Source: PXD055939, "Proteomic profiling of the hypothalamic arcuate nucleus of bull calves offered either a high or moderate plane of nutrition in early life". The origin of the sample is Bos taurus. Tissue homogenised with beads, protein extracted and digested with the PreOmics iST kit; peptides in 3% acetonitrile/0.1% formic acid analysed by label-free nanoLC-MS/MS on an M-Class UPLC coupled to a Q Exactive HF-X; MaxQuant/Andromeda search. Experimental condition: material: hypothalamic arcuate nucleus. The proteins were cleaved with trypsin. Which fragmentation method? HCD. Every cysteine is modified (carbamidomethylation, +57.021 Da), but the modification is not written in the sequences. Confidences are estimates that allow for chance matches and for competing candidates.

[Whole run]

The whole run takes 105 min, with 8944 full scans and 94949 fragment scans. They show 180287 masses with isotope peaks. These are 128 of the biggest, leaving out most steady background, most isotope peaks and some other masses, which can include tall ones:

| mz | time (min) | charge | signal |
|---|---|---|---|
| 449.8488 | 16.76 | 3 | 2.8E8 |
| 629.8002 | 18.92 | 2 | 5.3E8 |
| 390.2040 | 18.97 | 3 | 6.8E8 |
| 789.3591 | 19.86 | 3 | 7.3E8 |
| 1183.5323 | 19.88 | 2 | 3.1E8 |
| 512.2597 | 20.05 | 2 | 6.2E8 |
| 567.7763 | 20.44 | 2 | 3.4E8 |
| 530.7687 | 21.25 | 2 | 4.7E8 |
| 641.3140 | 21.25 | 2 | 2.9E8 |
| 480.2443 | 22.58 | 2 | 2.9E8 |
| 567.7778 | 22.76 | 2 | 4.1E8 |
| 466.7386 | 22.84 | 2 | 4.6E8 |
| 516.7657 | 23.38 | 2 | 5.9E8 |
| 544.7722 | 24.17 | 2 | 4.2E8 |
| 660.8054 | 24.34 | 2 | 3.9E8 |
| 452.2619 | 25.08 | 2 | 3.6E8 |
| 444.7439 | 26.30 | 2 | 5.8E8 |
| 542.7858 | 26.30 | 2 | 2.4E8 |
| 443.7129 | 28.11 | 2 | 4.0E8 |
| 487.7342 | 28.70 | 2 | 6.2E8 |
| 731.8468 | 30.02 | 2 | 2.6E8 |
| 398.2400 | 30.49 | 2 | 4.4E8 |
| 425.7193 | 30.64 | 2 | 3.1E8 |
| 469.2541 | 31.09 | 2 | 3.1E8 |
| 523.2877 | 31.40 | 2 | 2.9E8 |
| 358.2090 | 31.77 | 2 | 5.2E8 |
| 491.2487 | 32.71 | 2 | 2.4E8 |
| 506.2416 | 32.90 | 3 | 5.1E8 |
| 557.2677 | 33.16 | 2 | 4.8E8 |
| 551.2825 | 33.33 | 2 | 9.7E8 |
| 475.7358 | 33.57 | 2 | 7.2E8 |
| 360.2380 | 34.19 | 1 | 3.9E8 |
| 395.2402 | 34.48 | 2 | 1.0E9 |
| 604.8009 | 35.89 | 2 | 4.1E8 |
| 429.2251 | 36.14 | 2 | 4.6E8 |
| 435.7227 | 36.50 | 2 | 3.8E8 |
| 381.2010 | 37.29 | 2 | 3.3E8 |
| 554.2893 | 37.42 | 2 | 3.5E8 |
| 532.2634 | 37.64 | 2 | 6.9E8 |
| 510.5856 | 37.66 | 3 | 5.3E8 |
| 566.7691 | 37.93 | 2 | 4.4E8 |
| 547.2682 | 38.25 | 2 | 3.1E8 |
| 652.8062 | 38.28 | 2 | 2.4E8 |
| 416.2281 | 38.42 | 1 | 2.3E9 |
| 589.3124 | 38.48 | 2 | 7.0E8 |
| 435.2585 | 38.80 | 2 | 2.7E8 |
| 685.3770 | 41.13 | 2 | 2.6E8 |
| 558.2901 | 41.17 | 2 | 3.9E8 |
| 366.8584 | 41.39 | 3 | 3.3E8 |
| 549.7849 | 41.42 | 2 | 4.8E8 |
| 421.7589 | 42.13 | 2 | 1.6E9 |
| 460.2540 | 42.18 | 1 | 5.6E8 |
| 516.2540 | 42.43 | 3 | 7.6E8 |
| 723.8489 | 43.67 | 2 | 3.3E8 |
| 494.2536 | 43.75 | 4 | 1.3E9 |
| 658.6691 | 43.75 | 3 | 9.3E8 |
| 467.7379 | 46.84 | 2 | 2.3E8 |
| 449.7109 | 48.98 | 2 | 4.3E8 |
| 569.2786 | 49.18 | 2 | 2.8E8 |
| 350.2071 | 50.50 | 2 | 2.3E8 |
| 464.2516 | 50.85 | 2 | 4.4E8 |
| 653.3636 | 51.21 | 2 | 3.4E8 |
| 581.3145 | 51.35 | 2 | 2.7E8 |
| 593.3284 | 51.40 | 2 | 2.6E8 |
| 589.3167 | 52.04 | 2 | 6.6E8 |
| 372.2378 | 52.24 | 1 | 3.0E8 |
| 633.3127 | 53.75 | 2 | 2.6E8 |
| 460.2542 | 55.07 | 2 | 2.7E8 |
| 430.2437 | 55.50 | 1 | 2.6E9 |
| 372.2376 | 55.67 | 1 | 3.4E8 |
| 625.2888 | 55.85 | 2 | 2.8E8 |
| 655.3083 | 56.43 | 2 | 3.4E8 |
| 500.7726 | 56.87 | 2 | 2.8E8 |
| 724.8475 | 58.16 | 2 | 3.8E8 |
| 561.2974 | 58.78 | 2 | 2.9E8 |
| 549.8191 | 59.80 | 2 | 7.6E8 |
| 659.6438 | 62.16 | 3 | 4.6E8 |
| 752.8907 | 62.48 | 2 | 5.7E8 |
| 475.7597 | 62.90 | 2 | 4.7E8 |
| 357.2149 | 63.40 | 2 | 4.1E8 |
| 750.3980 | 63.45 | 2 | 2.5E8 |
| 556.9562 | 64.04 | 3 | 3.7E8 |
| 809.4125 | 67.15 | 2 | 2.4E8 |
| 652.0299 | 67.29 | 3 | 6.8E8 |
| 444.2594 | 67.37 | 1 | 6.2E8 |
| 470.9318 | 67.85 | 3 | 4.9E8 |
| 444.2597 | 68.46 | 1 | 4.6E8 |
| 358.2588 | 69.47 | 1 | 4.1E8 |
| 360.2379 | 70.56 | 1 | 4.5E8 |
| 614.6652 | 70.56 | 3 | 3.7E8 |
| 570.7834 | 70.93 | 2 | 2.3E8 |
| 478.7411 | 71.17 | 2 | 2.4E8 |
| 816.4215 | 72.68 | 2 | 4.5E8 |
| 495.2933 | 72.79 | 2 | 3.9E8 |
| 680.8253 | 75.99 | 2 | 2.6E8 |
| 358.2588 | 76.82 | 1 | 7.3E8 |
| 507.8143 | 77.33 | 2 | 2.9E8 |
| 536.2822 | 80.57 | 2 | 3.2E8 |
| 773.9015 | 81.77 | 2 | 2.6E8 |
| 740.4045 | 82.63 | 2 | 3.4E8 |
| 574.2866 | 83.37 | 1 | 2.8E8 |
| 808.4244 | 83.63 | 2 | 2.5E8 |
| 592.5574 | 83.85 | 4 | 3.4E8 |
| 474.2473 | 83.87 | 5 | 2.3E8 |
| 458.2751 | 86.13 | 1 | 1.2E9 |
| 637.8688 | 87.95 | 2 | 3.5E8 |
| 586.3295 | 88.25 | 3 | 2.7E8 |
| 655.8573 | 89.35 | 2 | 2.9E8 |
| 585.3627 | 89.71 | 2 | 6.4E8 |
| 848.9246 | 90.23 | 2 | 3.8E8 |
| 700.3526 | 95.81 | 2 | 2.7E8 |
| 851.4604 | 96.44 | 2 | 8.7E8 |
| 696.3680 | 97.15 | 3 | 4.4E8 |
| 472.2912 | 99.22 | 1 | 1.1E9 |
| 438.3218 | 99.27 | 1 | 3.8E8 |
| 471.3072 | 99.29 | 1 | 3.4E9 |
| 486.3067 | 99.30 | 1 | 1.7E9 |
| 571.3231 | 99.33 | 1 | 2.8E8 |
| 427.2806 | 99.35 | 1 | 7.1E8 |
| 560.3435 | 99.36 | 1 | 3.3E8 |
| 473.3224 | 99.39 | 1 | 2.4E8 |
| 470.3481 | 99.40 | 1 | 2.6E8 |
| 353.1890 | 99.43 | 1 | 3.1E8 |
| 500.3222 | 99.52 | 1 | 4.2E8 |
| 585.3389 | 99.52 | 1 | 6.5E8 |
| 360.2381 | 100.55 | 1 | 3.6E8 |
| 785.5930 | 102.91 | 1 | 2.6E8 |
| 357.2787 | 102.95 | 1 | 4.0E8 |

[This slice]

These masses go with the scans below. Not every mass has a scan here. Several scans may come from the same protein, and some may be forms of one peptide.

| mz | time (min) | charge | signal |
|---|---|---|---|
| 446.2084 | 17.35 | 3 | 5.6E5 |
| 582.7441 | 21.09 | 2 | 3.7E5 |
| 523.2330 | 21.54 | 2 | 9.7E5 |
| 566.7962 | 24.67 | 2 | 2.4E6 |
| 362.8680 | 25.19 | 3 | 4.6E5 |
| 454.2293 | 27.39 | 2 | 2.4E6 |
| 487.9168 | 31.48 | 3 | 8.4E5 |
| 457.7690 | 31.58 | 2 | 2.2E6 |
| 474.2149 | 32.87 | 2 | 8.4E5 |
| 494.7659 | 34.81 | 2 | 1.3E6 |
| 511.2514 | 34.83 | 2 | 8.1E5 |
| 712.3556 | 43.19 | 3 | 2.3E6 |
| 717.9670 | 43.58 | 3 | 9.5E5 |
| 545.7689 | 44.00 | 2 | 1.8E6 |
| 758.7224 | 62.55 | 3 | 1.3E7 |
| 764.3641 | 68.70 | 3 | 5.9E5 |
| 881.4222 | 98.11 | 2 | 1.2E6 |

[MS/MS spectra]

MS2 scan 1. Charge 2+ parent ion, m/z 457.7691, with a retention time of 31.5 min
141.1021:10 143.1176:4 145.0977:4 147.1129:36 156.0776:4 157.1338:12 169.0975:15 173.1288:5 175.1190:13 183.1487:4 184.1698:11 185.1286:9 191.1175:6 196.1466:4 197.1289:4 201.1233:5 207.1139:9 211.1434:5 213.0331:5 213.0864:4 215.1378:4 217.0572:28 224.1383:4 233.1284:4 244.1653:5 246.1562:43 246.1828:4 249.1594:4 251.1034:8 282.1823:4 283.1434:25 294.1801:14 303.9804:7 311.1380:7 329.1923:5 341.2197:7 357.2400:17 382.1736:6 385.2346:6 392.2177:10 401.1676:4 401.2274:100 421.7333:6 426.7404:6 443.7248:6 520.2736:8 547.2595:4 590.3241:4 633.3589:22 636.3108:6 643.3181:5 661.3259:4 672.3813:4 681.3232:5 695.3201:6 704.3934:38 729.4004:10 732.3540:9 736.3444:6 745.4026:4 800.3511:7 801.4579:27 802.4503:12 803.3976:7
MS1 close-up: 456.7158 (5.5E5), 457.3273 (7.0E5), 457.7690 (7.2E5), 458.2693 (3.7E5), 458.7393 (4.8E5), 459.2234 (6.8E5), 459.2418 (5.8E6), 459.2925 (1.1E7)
Labelled peaks: 147.1129 is y1 +K; 392.2177 is y4 +GST; 520.2736 is y5 +Q; 633.3589 is y6 +L; 704.3934 is y7 +A; 401.2274 is y8++ +P; 211.1434 is b2 +IP; 282.1823 is b3 +A; 183.1487 is a2
Putative IDs:
* IPALQGSTK (99%)
Protein: Microtubule-associated protein (MAP2, A0A3Q1MQE4)

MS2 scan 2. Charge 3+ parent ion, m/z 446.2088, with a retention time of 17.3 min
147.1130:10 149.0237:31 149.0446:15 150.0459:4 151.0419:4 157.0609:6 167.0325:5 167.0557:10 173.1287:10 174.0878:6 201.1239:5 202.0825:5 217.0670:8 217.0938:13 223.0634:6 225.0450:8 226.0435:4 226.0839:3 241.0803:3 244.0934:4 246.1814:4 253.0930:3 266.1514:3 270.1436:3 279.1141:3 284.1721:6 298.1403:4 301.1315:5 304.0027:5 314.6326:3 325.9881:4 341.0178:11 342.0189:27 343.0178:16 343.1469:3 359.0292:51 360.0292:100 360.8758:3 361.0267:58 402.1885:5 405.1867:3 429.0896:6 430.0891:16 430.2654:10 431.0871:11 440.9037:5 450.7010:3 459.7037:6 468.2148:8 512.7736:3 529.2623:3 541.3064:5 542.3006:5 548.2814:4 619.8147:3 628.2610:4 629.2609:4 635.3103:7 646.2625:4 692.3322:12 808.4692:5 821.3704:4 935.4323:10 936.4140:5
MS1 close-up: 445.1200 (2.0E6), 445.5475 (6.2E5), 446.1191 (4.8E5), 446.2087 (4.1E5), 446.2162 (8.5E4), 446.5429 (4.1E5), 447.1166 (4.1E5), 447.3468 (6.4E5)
Labelled peaks: 147.1130 is y1 +K; 284.1721 is y2 +H; 548.2814 is y4 +TY; 635.3103 is y5 +S; 692.3322 is y6 +G; 821.3704 is y7 +E; 935.4323 is y8 +N; 468.2148 is y8++; 202.0825 is b2 +NS; 402.1885 is y7-H2O++; 459.7037 is y8-NH3++; 628.2610 is b6-NH3; 174.0878 is a2
Putative IDs:
* NSSINEGSTYHK (90%)
Protein: Protein phosphatase 1 regulatory subunit (PPP1R12A, A0A3Q1MLL6)

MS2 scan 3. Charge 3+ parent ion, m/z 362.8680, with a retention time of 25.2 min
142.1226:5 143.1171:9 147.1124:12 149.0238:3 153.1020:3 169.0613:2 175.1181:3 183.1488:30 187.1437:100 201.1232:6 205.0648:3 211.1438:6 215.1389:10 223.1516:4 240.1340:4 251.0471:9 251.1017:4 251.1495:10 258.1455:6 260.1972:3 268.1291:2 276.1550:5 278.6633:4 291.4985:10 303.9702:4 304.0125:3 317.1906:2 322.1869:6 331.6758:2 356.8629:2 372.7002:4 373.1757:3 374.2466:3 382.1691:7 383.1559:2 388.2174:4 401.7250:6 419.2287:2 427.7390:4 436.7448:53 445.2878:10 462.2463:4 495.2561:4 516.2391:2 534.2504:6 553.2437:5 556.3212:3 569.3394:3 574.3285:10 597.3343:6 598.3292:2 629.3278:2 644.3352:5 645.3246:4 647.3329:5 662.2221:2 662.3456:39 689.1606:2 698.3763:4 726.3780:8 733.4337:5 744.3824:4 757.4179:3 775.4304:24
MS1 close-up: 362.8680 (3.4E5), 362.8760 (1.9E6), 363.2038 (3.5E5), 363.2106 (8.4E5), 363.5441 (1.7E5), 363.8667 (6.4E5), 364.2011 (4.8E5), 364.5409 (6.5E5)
Labelled peaks: 147.1124 is y1 +K; 374.2466 is y3 +AR; 445.2878 is y4 +A; 223.1516 is y4++; 574.3285 is y5 +E; 401.7250 is y7++ +DI; 556.3212 is y5-H2O; 278.6633 is y5-H2O++; 169.0613 is b2-NH3; 268.1291 is b3-NH3; 382.1691 is b4-H2O; 383.1559 is b4-NH3; 495.2561 is b5-H2O; 356.8629 is precursor-H2O+++
Putative IDs:
* QGVDIEAARK (90%)
Protein: Protein phosphatase 1 regulatory subunit (PPP1R12A, A0A3Q1MLL6)

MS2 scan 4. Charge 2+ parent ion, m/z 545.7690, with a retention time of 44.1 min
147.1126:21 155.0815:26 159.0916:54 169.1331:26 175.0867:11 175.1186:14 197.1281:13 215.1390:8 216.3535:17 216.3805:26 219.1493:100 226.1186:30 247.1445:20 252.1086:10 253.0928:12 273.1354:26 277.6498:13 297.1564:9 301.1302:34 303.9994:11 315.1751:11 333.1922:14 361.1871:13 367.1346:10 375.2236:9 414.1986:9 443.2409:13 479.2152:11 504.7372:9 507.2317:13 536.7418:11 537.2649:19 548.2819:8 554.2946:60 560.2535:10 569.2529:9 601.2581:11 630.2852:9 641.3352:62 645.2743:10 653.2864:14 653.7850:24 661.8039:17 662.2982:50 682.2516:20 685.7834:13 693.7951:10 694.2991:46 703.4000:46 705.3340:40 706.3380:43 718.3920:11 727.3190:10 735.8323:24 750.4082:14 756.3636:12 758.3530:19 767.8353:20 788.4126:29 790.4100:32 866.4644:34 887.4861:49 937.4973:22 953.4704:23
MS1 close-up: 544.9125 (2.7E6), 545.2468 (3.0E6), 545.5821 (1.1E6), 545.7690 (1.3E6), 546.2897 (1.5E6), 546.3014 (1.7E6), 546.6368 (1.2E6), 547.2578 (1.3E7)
Labelled peaks: 147.1126 is y1 +K; 333.1922 is y2 +W; 790.4100 is y6; 953.4704 is y7 +Y; 301.1302 is b2 +HY; 630.2852 is b5 +SLE; 758.3530 is b6 +Q; 443.2409 is y3-H2O; 273.1354 is a2; 159.0916 is imm(W)
Putative IDs:
* HYSLEQWK (98%)
Protein: GMP reductase 2 (GMPR2, Q32L93)
Apparently also in the isolation window: GPAYGLSAEVK, charge 2, m/z 546.29; its peaks: 155.0815 is b2; 226.1186 is b3; 375.2236 is y3; 703.4000 is y7; 866.4644 is y8; 937.4973 is y9

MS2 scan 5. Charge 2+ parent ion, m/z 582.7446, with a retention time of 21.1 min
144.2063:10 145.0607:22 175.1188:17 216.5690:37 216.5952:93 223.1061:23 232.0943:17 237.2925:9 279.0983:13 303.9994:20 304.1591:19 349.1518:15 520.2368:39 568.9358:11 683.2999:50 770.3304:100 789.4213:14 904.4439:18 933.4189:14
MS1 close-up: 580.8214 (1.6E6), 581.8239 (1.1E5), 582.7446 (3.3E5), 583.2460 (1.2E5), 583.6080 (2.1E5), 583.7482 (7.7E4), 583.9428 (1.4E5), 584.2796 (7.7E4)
Labelled peaks: 175.1188 is y1 +R; 304.1591 is y2 +E; 520.2368 is y4 +SE; 683.2999 is y5 +Y; 770.3304 is y6 +S; 145.0607 is b2 +SG; 232.0943 is b3 +S
Putative IDs:
* SGSYSYSEER (99%)
Protein: Protein phosphatase 1 regulatory subunit (PPP1R12A, A0A3Q1MLL6)

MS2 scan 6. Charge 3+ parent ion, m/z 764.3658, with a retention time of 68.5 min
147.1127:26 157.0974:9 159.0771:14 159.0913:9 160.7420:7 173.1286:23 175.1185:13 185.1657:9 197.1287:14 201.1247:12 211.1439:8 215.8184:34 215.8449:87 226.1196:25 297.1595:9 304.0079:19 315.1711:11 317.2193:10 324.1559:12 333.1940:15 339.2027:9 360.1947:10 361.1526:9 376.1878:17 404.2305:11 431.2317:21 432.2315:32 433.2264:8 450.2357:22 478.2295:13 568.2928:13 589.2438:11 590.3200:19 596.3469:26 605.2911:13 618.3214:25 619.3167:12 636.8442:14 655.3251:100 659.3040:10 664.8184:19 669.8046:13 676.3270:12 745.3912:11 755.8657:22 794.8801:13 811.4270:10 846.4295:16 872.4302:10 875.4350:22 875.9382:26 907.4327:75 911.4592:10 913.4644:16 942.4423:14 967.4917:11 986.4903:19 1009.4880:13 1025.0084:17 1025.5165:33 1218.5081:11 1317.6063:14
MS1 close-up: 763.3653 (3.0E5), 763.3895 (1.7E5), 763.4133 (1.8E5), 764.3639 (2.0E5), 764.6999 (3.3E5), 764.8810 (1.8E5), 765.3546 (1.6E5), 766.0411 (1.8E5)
Labelled peaks: 147.1127 is y1 +K; 317.2193 is y3 +GL; 596.3469 is y6 +AAH; 942.4423 is y9 +CAD; 1218.5081 is y11 +M(+15.99)E; 1317.6063 is y12 +V; 659.3040 is y12++; 794.8801 is y15++ +LSA; 907.4327 is y17++ +PQ; 159.0771 is b2 +TG; 315.1711 is b4 +VG; 478.2295 is b5 +Y; 875.4350 is y17-CH4SO++; 297.1595 is b4-H2O; 450.2357 is a5; 339.2027 is internal PQL; 875.9382 is y17-CH4SO++ M+1
Putative IDs:
* TGVGYPQLSAVM(+15.99)ECADAAHGLK (90%)
Protein: GMP reductase 2 (GMPR2, Q32L93)

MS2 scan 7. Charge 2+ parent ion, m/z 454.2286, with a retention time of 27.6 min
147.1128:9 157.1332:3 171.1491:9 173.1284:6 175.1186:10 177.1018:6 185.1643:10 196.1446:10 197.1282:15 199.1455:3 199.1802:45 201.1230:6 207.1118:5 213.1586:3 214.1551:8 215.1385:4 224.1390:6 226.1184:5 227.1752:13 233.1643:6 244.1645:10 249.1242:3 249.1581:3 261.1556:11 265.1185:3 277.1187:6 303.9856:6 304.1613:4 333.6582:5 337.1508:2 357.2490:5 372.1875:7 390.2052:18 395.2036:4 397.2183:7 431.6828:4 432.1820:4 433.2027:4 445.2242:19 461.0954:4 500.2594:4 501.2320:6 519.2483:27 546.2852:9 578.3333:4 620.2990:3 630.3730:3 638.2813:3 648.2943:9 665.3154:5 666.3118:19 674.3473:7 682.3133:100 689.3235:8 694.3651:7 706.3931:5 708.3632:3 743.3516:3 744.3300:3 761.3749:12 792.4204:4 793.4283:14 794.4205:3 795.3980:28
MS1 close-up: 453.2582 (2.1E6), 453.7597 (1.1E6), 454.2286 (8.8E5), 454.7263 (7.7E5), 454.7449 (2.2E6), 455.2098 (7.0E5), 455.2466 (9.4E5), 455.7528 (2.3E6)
Labelled peaks: 147.1128 is y1 +K; 261.1556 is y2 +N; 390.2052 is y3 +E; 519.2483 is y4 +E; 666.3118 is y5 +F; 333.6582 is y5++; 648.2943 is y5-H2O; 761.3749 is y6-H2O; 224.1390 is b2-H2O; 372.1875 is b3-NH3; 501.2320 is b4-NH3; 744.3300 is b6-NH3; 214.1551 is a2; 445.2242 is precursor-H2O++
Putative IDs:
* QIFEENK (98%)
Protein: Transmembrane protein 208 (TMEM208, Q3SZZ5)

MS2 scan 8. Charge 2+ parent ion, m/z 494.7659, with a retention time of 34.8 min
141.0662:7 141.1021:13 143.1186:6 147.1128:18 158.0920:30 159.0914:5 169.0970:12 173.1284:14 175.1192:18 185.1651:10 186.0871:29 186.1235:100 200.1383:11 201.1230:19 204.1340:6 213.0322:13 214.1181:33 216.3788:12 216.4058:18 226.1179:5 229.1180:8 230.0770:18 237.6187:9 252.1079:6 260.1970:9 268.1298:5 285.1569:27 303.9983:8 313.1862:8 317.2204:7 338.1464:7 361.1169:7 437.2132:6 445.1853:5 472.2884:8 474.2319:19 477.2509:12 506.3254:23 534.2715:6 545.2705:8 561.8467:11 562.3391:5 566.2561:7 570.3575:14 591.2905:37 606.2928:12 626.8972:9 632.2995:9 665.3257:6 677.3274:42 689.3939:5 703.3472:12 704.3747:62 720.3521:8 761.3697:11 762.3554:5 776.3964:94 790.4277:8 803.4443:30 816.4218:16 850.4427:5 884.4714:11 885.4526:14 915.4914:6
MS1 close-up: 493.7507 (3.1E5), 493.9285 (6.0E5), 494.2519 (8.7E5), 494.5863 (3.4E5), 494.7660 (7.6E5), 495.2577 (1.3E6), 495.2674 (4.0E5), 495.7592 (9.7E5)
Labelled peaks: 147.1128 is y1 +K; 260.1970 is y2 +L; 534.2715 is y4 +CN; 591.2905 is y5 +G; 704.3747 is y6 +I; 803.4443 is y7 +V; 186.0871 is b2 +NA; 285.1569 is b3 +V; 268.1298 is b3-NH3; 158.0920 is a2; 445.1853 is internal IGCN
Putative IDs:
* NAVIGCNLK (75%)
* NAVLGCNLK (20%)
The sequence fits with Ile and with Leu.
Protein: Bucentaur-2 (BCNT2, A0AAF7AHM4)
Apparently also in the isolation window: NVVAECLGK, charge 2, m/z 495.26; its peaks: 204.1340 is y2; 214.1181 is b2; 313.1862 is b3; 317.2204 is y3; 477.2509 is y4; 606.2928 is y5; 677.3274 is y6; 776.3964 is y7

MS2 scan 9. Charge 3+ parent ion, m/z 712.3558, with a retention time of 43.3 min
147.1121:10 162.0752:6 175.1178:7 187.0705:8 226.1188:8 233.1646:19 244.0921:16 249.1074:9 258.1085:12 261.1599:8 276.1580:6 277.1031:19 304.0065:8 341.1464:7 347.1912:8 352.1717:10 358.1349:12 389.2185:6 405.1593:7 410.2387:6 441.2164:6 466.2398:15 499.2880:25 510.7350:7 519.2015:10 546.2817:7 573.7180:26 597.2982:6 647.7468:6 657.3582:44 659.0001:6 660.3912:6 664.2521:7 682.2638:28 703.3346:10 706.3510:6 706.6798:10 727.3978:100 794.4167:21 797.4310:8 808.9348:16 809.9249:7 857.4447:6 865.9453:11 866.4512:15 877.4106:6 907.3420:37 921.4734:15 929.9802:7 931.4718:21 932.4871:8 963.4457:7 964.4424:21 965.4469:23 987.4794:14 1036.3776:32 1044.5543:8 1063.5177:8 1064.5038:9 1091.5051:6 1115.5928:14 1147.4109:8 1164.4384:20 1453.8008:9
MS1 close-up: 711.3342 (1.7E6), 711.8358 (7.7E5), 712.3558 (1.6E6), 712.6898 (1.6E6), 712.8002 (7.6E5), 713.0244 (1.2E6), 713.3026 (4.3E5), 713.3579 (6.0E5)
Labelled peaks: -
Putative IDs: no peptide assigned

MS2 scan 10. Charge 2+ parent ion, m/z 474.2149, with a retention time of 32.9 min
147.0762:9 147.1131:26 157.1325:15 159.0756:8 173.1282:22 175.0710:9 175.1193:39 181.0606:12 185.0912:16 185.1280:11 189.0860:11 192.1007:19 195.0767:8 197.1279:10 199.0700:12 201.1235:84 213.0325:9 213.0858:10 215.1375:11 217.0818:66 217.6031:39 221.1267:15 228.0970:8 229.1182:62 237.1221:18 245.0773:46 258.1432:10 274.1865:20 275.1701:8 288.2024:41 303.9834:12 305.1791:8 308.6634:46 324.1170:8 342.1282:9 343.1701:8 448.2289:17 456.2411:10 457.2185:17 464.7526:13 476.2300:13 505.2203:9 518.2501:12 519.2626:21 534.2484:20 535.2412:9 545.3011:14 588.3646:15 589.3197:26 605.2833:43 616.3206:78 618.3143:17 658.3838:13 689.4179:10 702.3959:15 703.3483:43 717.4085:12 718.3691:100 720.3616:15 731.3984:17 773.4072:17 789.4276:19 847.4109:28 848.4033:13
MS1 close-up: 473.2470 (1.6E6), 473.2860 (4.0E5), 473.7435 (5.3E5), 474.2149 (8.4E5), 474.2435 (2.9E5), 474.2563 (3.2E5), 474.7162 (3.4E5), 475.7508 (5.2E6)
Labelled peaks: 175.1193 is y1 +R; 448.2289 is y3 +SW; 519.2626 is y4 +A; 616.3206 is y5 +P; 308.6634 is y5++; 703.3483 is y6 +S; 245.0773 is b2 +DE; 343.1701 is y6-H2O++; 217.0818 is a2
Putative IDs:
* DESPASWR (99%)
Protein: Protein phosphatase 1 regulatory subunit (PPP1R12A, A0A3Q1MLL6)

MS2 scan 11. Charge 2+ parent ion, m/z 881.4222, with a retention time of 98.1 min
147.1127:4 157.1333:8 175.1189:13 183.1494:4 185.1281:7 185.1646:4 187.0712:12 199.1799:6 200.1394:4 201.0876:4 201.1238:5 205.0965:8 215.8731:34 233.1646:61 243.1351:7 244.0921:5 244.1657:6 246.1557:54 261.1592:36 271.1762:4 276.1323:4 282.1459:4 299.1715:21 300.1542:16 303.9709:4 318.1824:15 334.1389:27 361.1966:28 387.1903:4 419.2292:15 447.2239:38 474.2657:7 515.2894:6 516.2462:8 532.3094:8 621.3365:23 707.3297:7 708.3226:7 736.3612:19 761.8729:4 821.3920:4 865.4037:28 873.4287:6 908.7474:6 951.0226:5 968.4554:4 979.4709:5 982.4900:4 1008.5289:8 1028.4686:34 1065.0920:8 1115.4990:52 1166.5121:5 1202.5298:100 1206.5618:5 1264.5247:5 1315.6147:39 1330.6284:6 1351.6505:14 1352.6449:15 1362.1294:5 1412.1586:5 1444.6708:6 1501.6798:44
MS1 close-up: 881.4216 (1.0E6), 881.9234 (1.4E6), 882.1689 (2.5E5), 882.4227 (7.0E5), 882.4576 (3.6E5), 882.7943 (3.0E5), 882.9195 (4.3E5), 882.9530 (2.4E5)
Labelled peaks: 175.1189 is y1 +R; 246.1557 is y2 +A; 474.2657 is y4 +LD; 621.3365 is y5 +F; 736.3612 is y6 +D; 865.4037 is y7 +E; 1028.4686 is y8 +Y; 1115.4990 is y9 +S; 1202.5298 is y10 +S; 1315.6147 is y11 +L; 1501.6798 is y13 +GE; 261.1592 is b2 +IF; 318.1824 is b3 +G; 447.2239 is b4 +E; 233.1646 is a2; 419.2292 is a4; 187.0712 is internal GE; 201.1238 is internal LS; 205.0965 is internal FG; 243.1351 is internal EL; 282.1459 is internal GEL-H2O; 300.1542 is internal GEL; 334.1389 is internal FGE
Putative IDs:
* IFGELSSYEDFLDAR (99%)
Protein: Leucyl-cystinyl aminopeptidase (LNPEP, A0A3Q1MG97)

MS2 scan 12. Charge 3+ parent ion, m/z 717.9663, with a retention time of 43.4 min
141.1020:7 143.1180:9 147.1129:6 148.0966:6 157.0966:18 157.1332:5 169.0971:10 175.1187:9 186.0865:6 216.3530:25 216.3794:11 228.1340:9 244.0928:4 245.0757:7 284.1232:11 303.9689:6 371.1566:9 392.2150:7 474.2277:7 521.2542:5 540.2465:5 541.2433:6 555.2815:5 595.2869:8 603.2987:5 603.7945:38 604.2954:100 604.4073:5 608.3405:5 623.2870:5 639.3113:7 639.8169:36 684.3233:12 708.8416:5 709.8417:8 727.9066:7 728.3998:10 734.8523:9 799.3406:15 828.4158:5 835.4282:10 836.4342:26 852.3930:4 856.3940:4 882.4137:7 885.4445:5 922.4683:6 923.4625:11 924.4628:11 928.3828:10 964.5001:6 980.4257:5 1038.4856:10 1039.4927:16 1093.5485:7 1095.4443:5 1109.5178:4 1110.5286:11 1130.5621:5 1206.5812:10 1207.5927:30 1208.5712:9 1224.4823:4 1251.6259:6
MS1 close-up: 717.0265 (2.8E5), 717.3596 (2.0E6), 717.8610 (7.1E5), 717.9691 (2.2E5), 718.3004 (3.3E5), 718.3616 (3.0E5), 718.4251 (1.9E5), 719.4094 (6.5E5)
Labelled peaks: 147.1129 is y1 +K; 392.2150 is y4 +SSA; 521.2542 is y5 +E; 684.3233 is y6 +Y; 799.3406 is y7 +D; 928.3828 is y8 +E; 228.1340 is b3 +GLG; 623.2870 is b6 +EHE; 980.4257 is b9 +LDE; 1095.4443 is b10 +D; 1224.4823 is b11 +E; 143.1180 is a2
Putative IDs:
* GLGEHELDEDEEDYESSAK (90%)
Protein: Leucyl-cystinyl aminopeptidase (LNPEP, A0A3Q1MG97)

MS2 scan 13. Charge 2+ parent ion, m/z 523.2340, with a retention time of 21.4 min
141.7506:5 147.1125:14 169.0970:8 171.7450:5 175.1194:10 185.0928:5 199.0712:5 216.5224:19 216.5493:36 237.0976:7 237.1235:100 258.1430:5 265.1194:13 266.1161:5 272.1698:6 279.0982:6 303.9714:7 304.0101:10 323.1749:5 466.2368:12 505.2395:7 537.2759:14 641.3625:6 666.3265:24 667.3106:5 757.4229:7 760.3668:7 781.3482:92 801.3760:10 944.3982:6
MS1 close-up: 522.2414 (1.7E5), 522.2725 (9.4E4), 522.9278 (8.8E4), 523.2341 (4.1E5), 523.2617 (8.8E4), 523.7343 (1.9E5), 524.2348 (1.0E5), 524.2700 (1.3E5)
Labelled peaks: 175.1194 is y1 +R; 466.2368 is y3 +YQ; 537.2759 is y4 +A; 666.3265 is y5 +E; 781.3482 is y6 +D; 944.3982 is y7 +Y; 265.1194 is b2 +TY; 237.1235 is a2; 279.0982 is internal YD
Putative IDs:
* TYDEAYQR (99%)
Protein: Protein phosphatase 1 regulatory subunit (PPP1R12A, A0A3Q1MLL6)

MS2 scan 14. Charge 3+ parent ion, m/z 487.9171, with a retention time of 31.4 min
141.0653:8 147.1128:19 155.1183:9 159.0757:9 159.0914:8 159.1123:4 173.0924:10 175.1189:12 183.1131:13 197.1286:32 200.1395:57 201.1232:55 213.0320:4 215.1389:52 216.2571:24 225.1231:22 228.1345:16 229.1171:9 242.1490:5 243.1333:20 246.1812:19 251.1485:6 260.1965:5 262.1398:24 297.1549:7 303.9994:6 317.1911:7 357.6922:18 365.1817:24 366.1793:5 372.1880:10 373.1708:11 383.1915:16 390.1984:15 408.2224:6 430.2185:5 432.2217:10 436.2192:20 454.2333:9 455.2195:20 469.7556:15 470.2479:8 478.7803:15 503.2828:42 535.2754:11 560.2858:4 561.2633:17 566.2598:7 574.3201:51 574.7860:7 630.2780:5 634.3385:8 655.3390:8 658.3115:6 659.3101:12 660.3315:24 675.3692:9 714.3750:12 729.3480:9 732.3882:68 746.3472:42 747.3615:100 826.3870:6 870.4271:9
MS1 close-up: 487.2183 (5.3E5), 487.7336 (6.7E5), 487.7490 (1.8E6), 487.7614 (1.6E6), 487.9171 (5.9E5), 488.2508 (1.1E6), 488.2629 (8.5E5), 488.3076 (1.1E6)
Labelled peaks: 147.1128 is y1 +K; 260.1965 is y2 +I; 655.3390 is y5 +EEH; 574.7860 is y9++; 566.2598 is b5; 658.3115 is b11++; 383.1915 is y6-H2O++; 173.0924 is a2
Putative IDs:
* AEIHDLQEEHIK (90%)
Protein: Kinesin-like protein (KIF3B, F1N020)
Apparently also in the isolation window: ELGTALQDK, charge 2, m/z 487.76; its peaks: 243.1333 is b2; 262.1398 is y2; 390.1984 is y3; 503.2828 is y4; 574.3201 is y5; 675.3692 is y6; 732.3882 is y7

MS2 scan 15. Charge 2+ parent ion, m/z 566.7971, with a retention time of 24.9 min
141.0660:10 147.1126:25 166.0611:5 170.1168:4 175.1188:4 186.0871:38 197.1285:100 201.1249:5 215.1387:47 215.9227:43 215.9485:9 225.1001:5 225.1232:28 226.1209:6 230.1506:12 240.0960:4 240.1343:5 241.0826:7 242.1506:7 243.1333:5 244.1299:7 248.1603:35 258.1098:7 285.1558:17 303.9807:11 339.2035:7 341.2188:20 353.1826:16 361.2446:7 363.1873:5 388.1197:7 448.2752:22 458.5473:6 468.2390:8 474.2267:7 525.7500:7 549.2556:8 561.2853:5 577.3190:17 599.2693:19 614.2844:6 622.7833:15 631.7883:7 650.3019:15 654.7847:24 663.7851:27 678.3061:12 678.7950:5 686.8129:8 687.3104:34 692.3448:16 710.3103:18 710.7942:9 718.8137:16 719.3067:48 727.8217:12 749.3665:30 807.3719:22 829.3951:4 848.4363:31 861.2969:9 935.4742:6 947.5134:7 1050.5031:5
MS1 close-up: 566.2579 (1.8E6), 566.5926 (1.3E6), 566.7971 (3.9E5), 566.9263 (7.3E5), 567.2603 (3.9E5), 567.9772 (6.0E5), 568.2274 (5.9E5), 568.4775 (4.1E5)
Labelled peaks: 147.1126 is y1 +K; 363.1873 is y3 +ES; 549.2556 is y5 +GE; 650.3019 is y6 +T; 749.3665 is y7 +V; 848.4363 is y8 +V; 947.5134 is y9 +V; 186.0871 is b2 +AN; 285.1558 is b3 +V
Putative IDs:
* ANVVVTGEESK (99%)
Protein: Bucentaur-2 (BCNT2, A0AAF7AHM4)
Apparently also in the isolation window: ELQEM(+15.99)DKDDESLTK, charge 3, m/z 566.26; its peaks: 243.1333 is b2; 248.1603 is y2; 361.2446 is y3; 448.2752 is y4; 577.3190 is y5; 692.3448 is y6; 807.3719 is y7; 935.4742 is y8

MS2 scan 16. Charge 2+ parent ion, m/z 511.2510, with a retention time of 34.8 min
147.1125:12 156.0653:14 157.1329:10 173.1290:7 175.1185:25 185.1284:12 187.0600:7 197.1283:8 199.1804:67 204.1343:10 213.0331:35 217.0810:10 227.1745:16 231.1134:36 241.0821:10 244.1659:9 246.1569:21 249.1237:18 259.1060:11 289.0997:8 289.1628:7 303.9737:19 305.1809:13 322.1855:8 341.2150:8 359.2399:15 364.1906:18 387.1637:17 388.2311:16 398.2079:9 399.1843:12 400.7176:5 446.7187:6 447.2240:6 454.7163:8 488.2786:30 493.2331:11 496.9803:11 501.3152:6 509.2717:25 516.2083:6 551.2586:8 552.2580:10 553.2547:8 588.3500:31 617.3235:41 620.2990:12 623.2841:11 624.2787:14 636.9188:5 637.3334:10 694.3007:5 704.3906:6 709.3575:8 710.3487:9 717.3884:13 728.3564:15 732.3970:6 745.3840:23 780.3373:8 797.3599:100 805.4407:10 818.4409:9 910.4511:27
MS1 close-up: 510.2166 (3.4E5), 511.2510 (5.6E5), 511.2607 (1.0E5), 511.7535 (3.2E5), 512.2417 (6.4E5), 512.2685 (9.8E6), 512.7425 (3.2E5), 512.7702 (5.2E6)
Labelled peaks: 175.1185 is y1 +R; 246.1569 is y2 +A; 359.2399 is y3 +I; 488.2786 is y4 +E; 617.3235 is y5 +E; 745.3840 is y6 +Q; 728.3564 is y6-NH3; 364.1906 is y6-H2O++; 259.1060 is b2-H2O; 387.1637 is b3-H2O; 516.2083 is b4-H2O; 249.1237 is a2
Putative IDs:
* EFQEEIAR (99%)
Protein: Kinesin-like protein (KIF3B, F1N020)

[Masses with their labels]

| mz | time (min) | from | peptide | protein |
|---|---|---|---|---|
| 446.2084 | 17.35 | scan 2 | NSSINEGSTYHK | PPP1R12A |
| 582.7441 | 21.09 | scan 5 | SGSYSYSEER | PPP1R12A |
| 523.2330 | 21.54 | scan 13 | TYDEAYQR | PPP1R12A |
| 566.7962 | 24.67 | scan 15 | ANVVVTGEESK | BCNT2 |
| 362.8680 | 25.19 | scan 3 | QGVDIEAARK | PPP1R12A |
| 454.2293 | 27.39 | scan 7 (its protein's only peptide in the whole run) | QIFEENK | TMEM208 (rests on one peptide) |
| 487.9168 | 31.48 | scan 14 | AEIHDLQEEHIK | KIF3B |
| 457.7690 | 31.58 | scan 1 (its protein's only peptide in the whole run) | IPALQGSTK | MAP2 (rests on one peptide) |
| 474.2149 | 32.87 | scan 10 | DESPASWR | PPP1R12A |
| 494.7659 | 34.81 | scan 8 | NAVIGCNLK (I or L uncertain) | BCNT2 |
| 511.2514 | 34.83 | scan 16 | EFQEEIAR | KIF3B |
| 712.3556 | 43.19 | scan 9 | unknown | - |
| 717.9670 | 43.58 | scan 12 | GLGEHELDEDEEDYESSAK | LNPEP |
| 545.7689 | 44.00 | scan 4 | HYSLEQWK | GMPR2 |
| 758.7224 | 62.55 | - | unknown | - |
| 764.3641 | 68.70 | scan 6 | TGVGYPQLSAVM(+15.99)ECADAAHGLK | GMPR2 |
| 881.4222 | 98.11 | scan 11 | IFGELSSYEDFLDAR | LNPEP |

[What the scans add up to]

- Scans 2, 3, 5, 10 and 13: 5 peptides of Protein phosphatase 1 regulatory subunit (PPP1R12A, A0A3Q1MLL6). These scans cover residues 162-171, 430-437, 540-551, 759-766 and 906-915 of its 1028 residues.
- Scans 4 and 6: 2 peptides of GMP reductase 2 (GMPR2, Q32L93). These scans cover residues 79-86 and 192-213 of its 348 residues.
- Scans 8 and 15: 2 peptides of Bucentaur-2 (BCNT2, A0AAF7AHM4). These scans cover residues 227-237 and 318-326 of its 680 residues.
- Scans 11 and 12: 2 peptides of Leucyl-cystinyl aminopeptidase (LNPEP, A0A3Q1MG97). These scans cover residues 57-75 and 501-515 of its 1055 residues.
- Scans 14 and 16: 2 peptides of Kinesin-like protein (KIF3B, F1N020). These scans cover residues 357-364 and 549-560 of its 743 residues.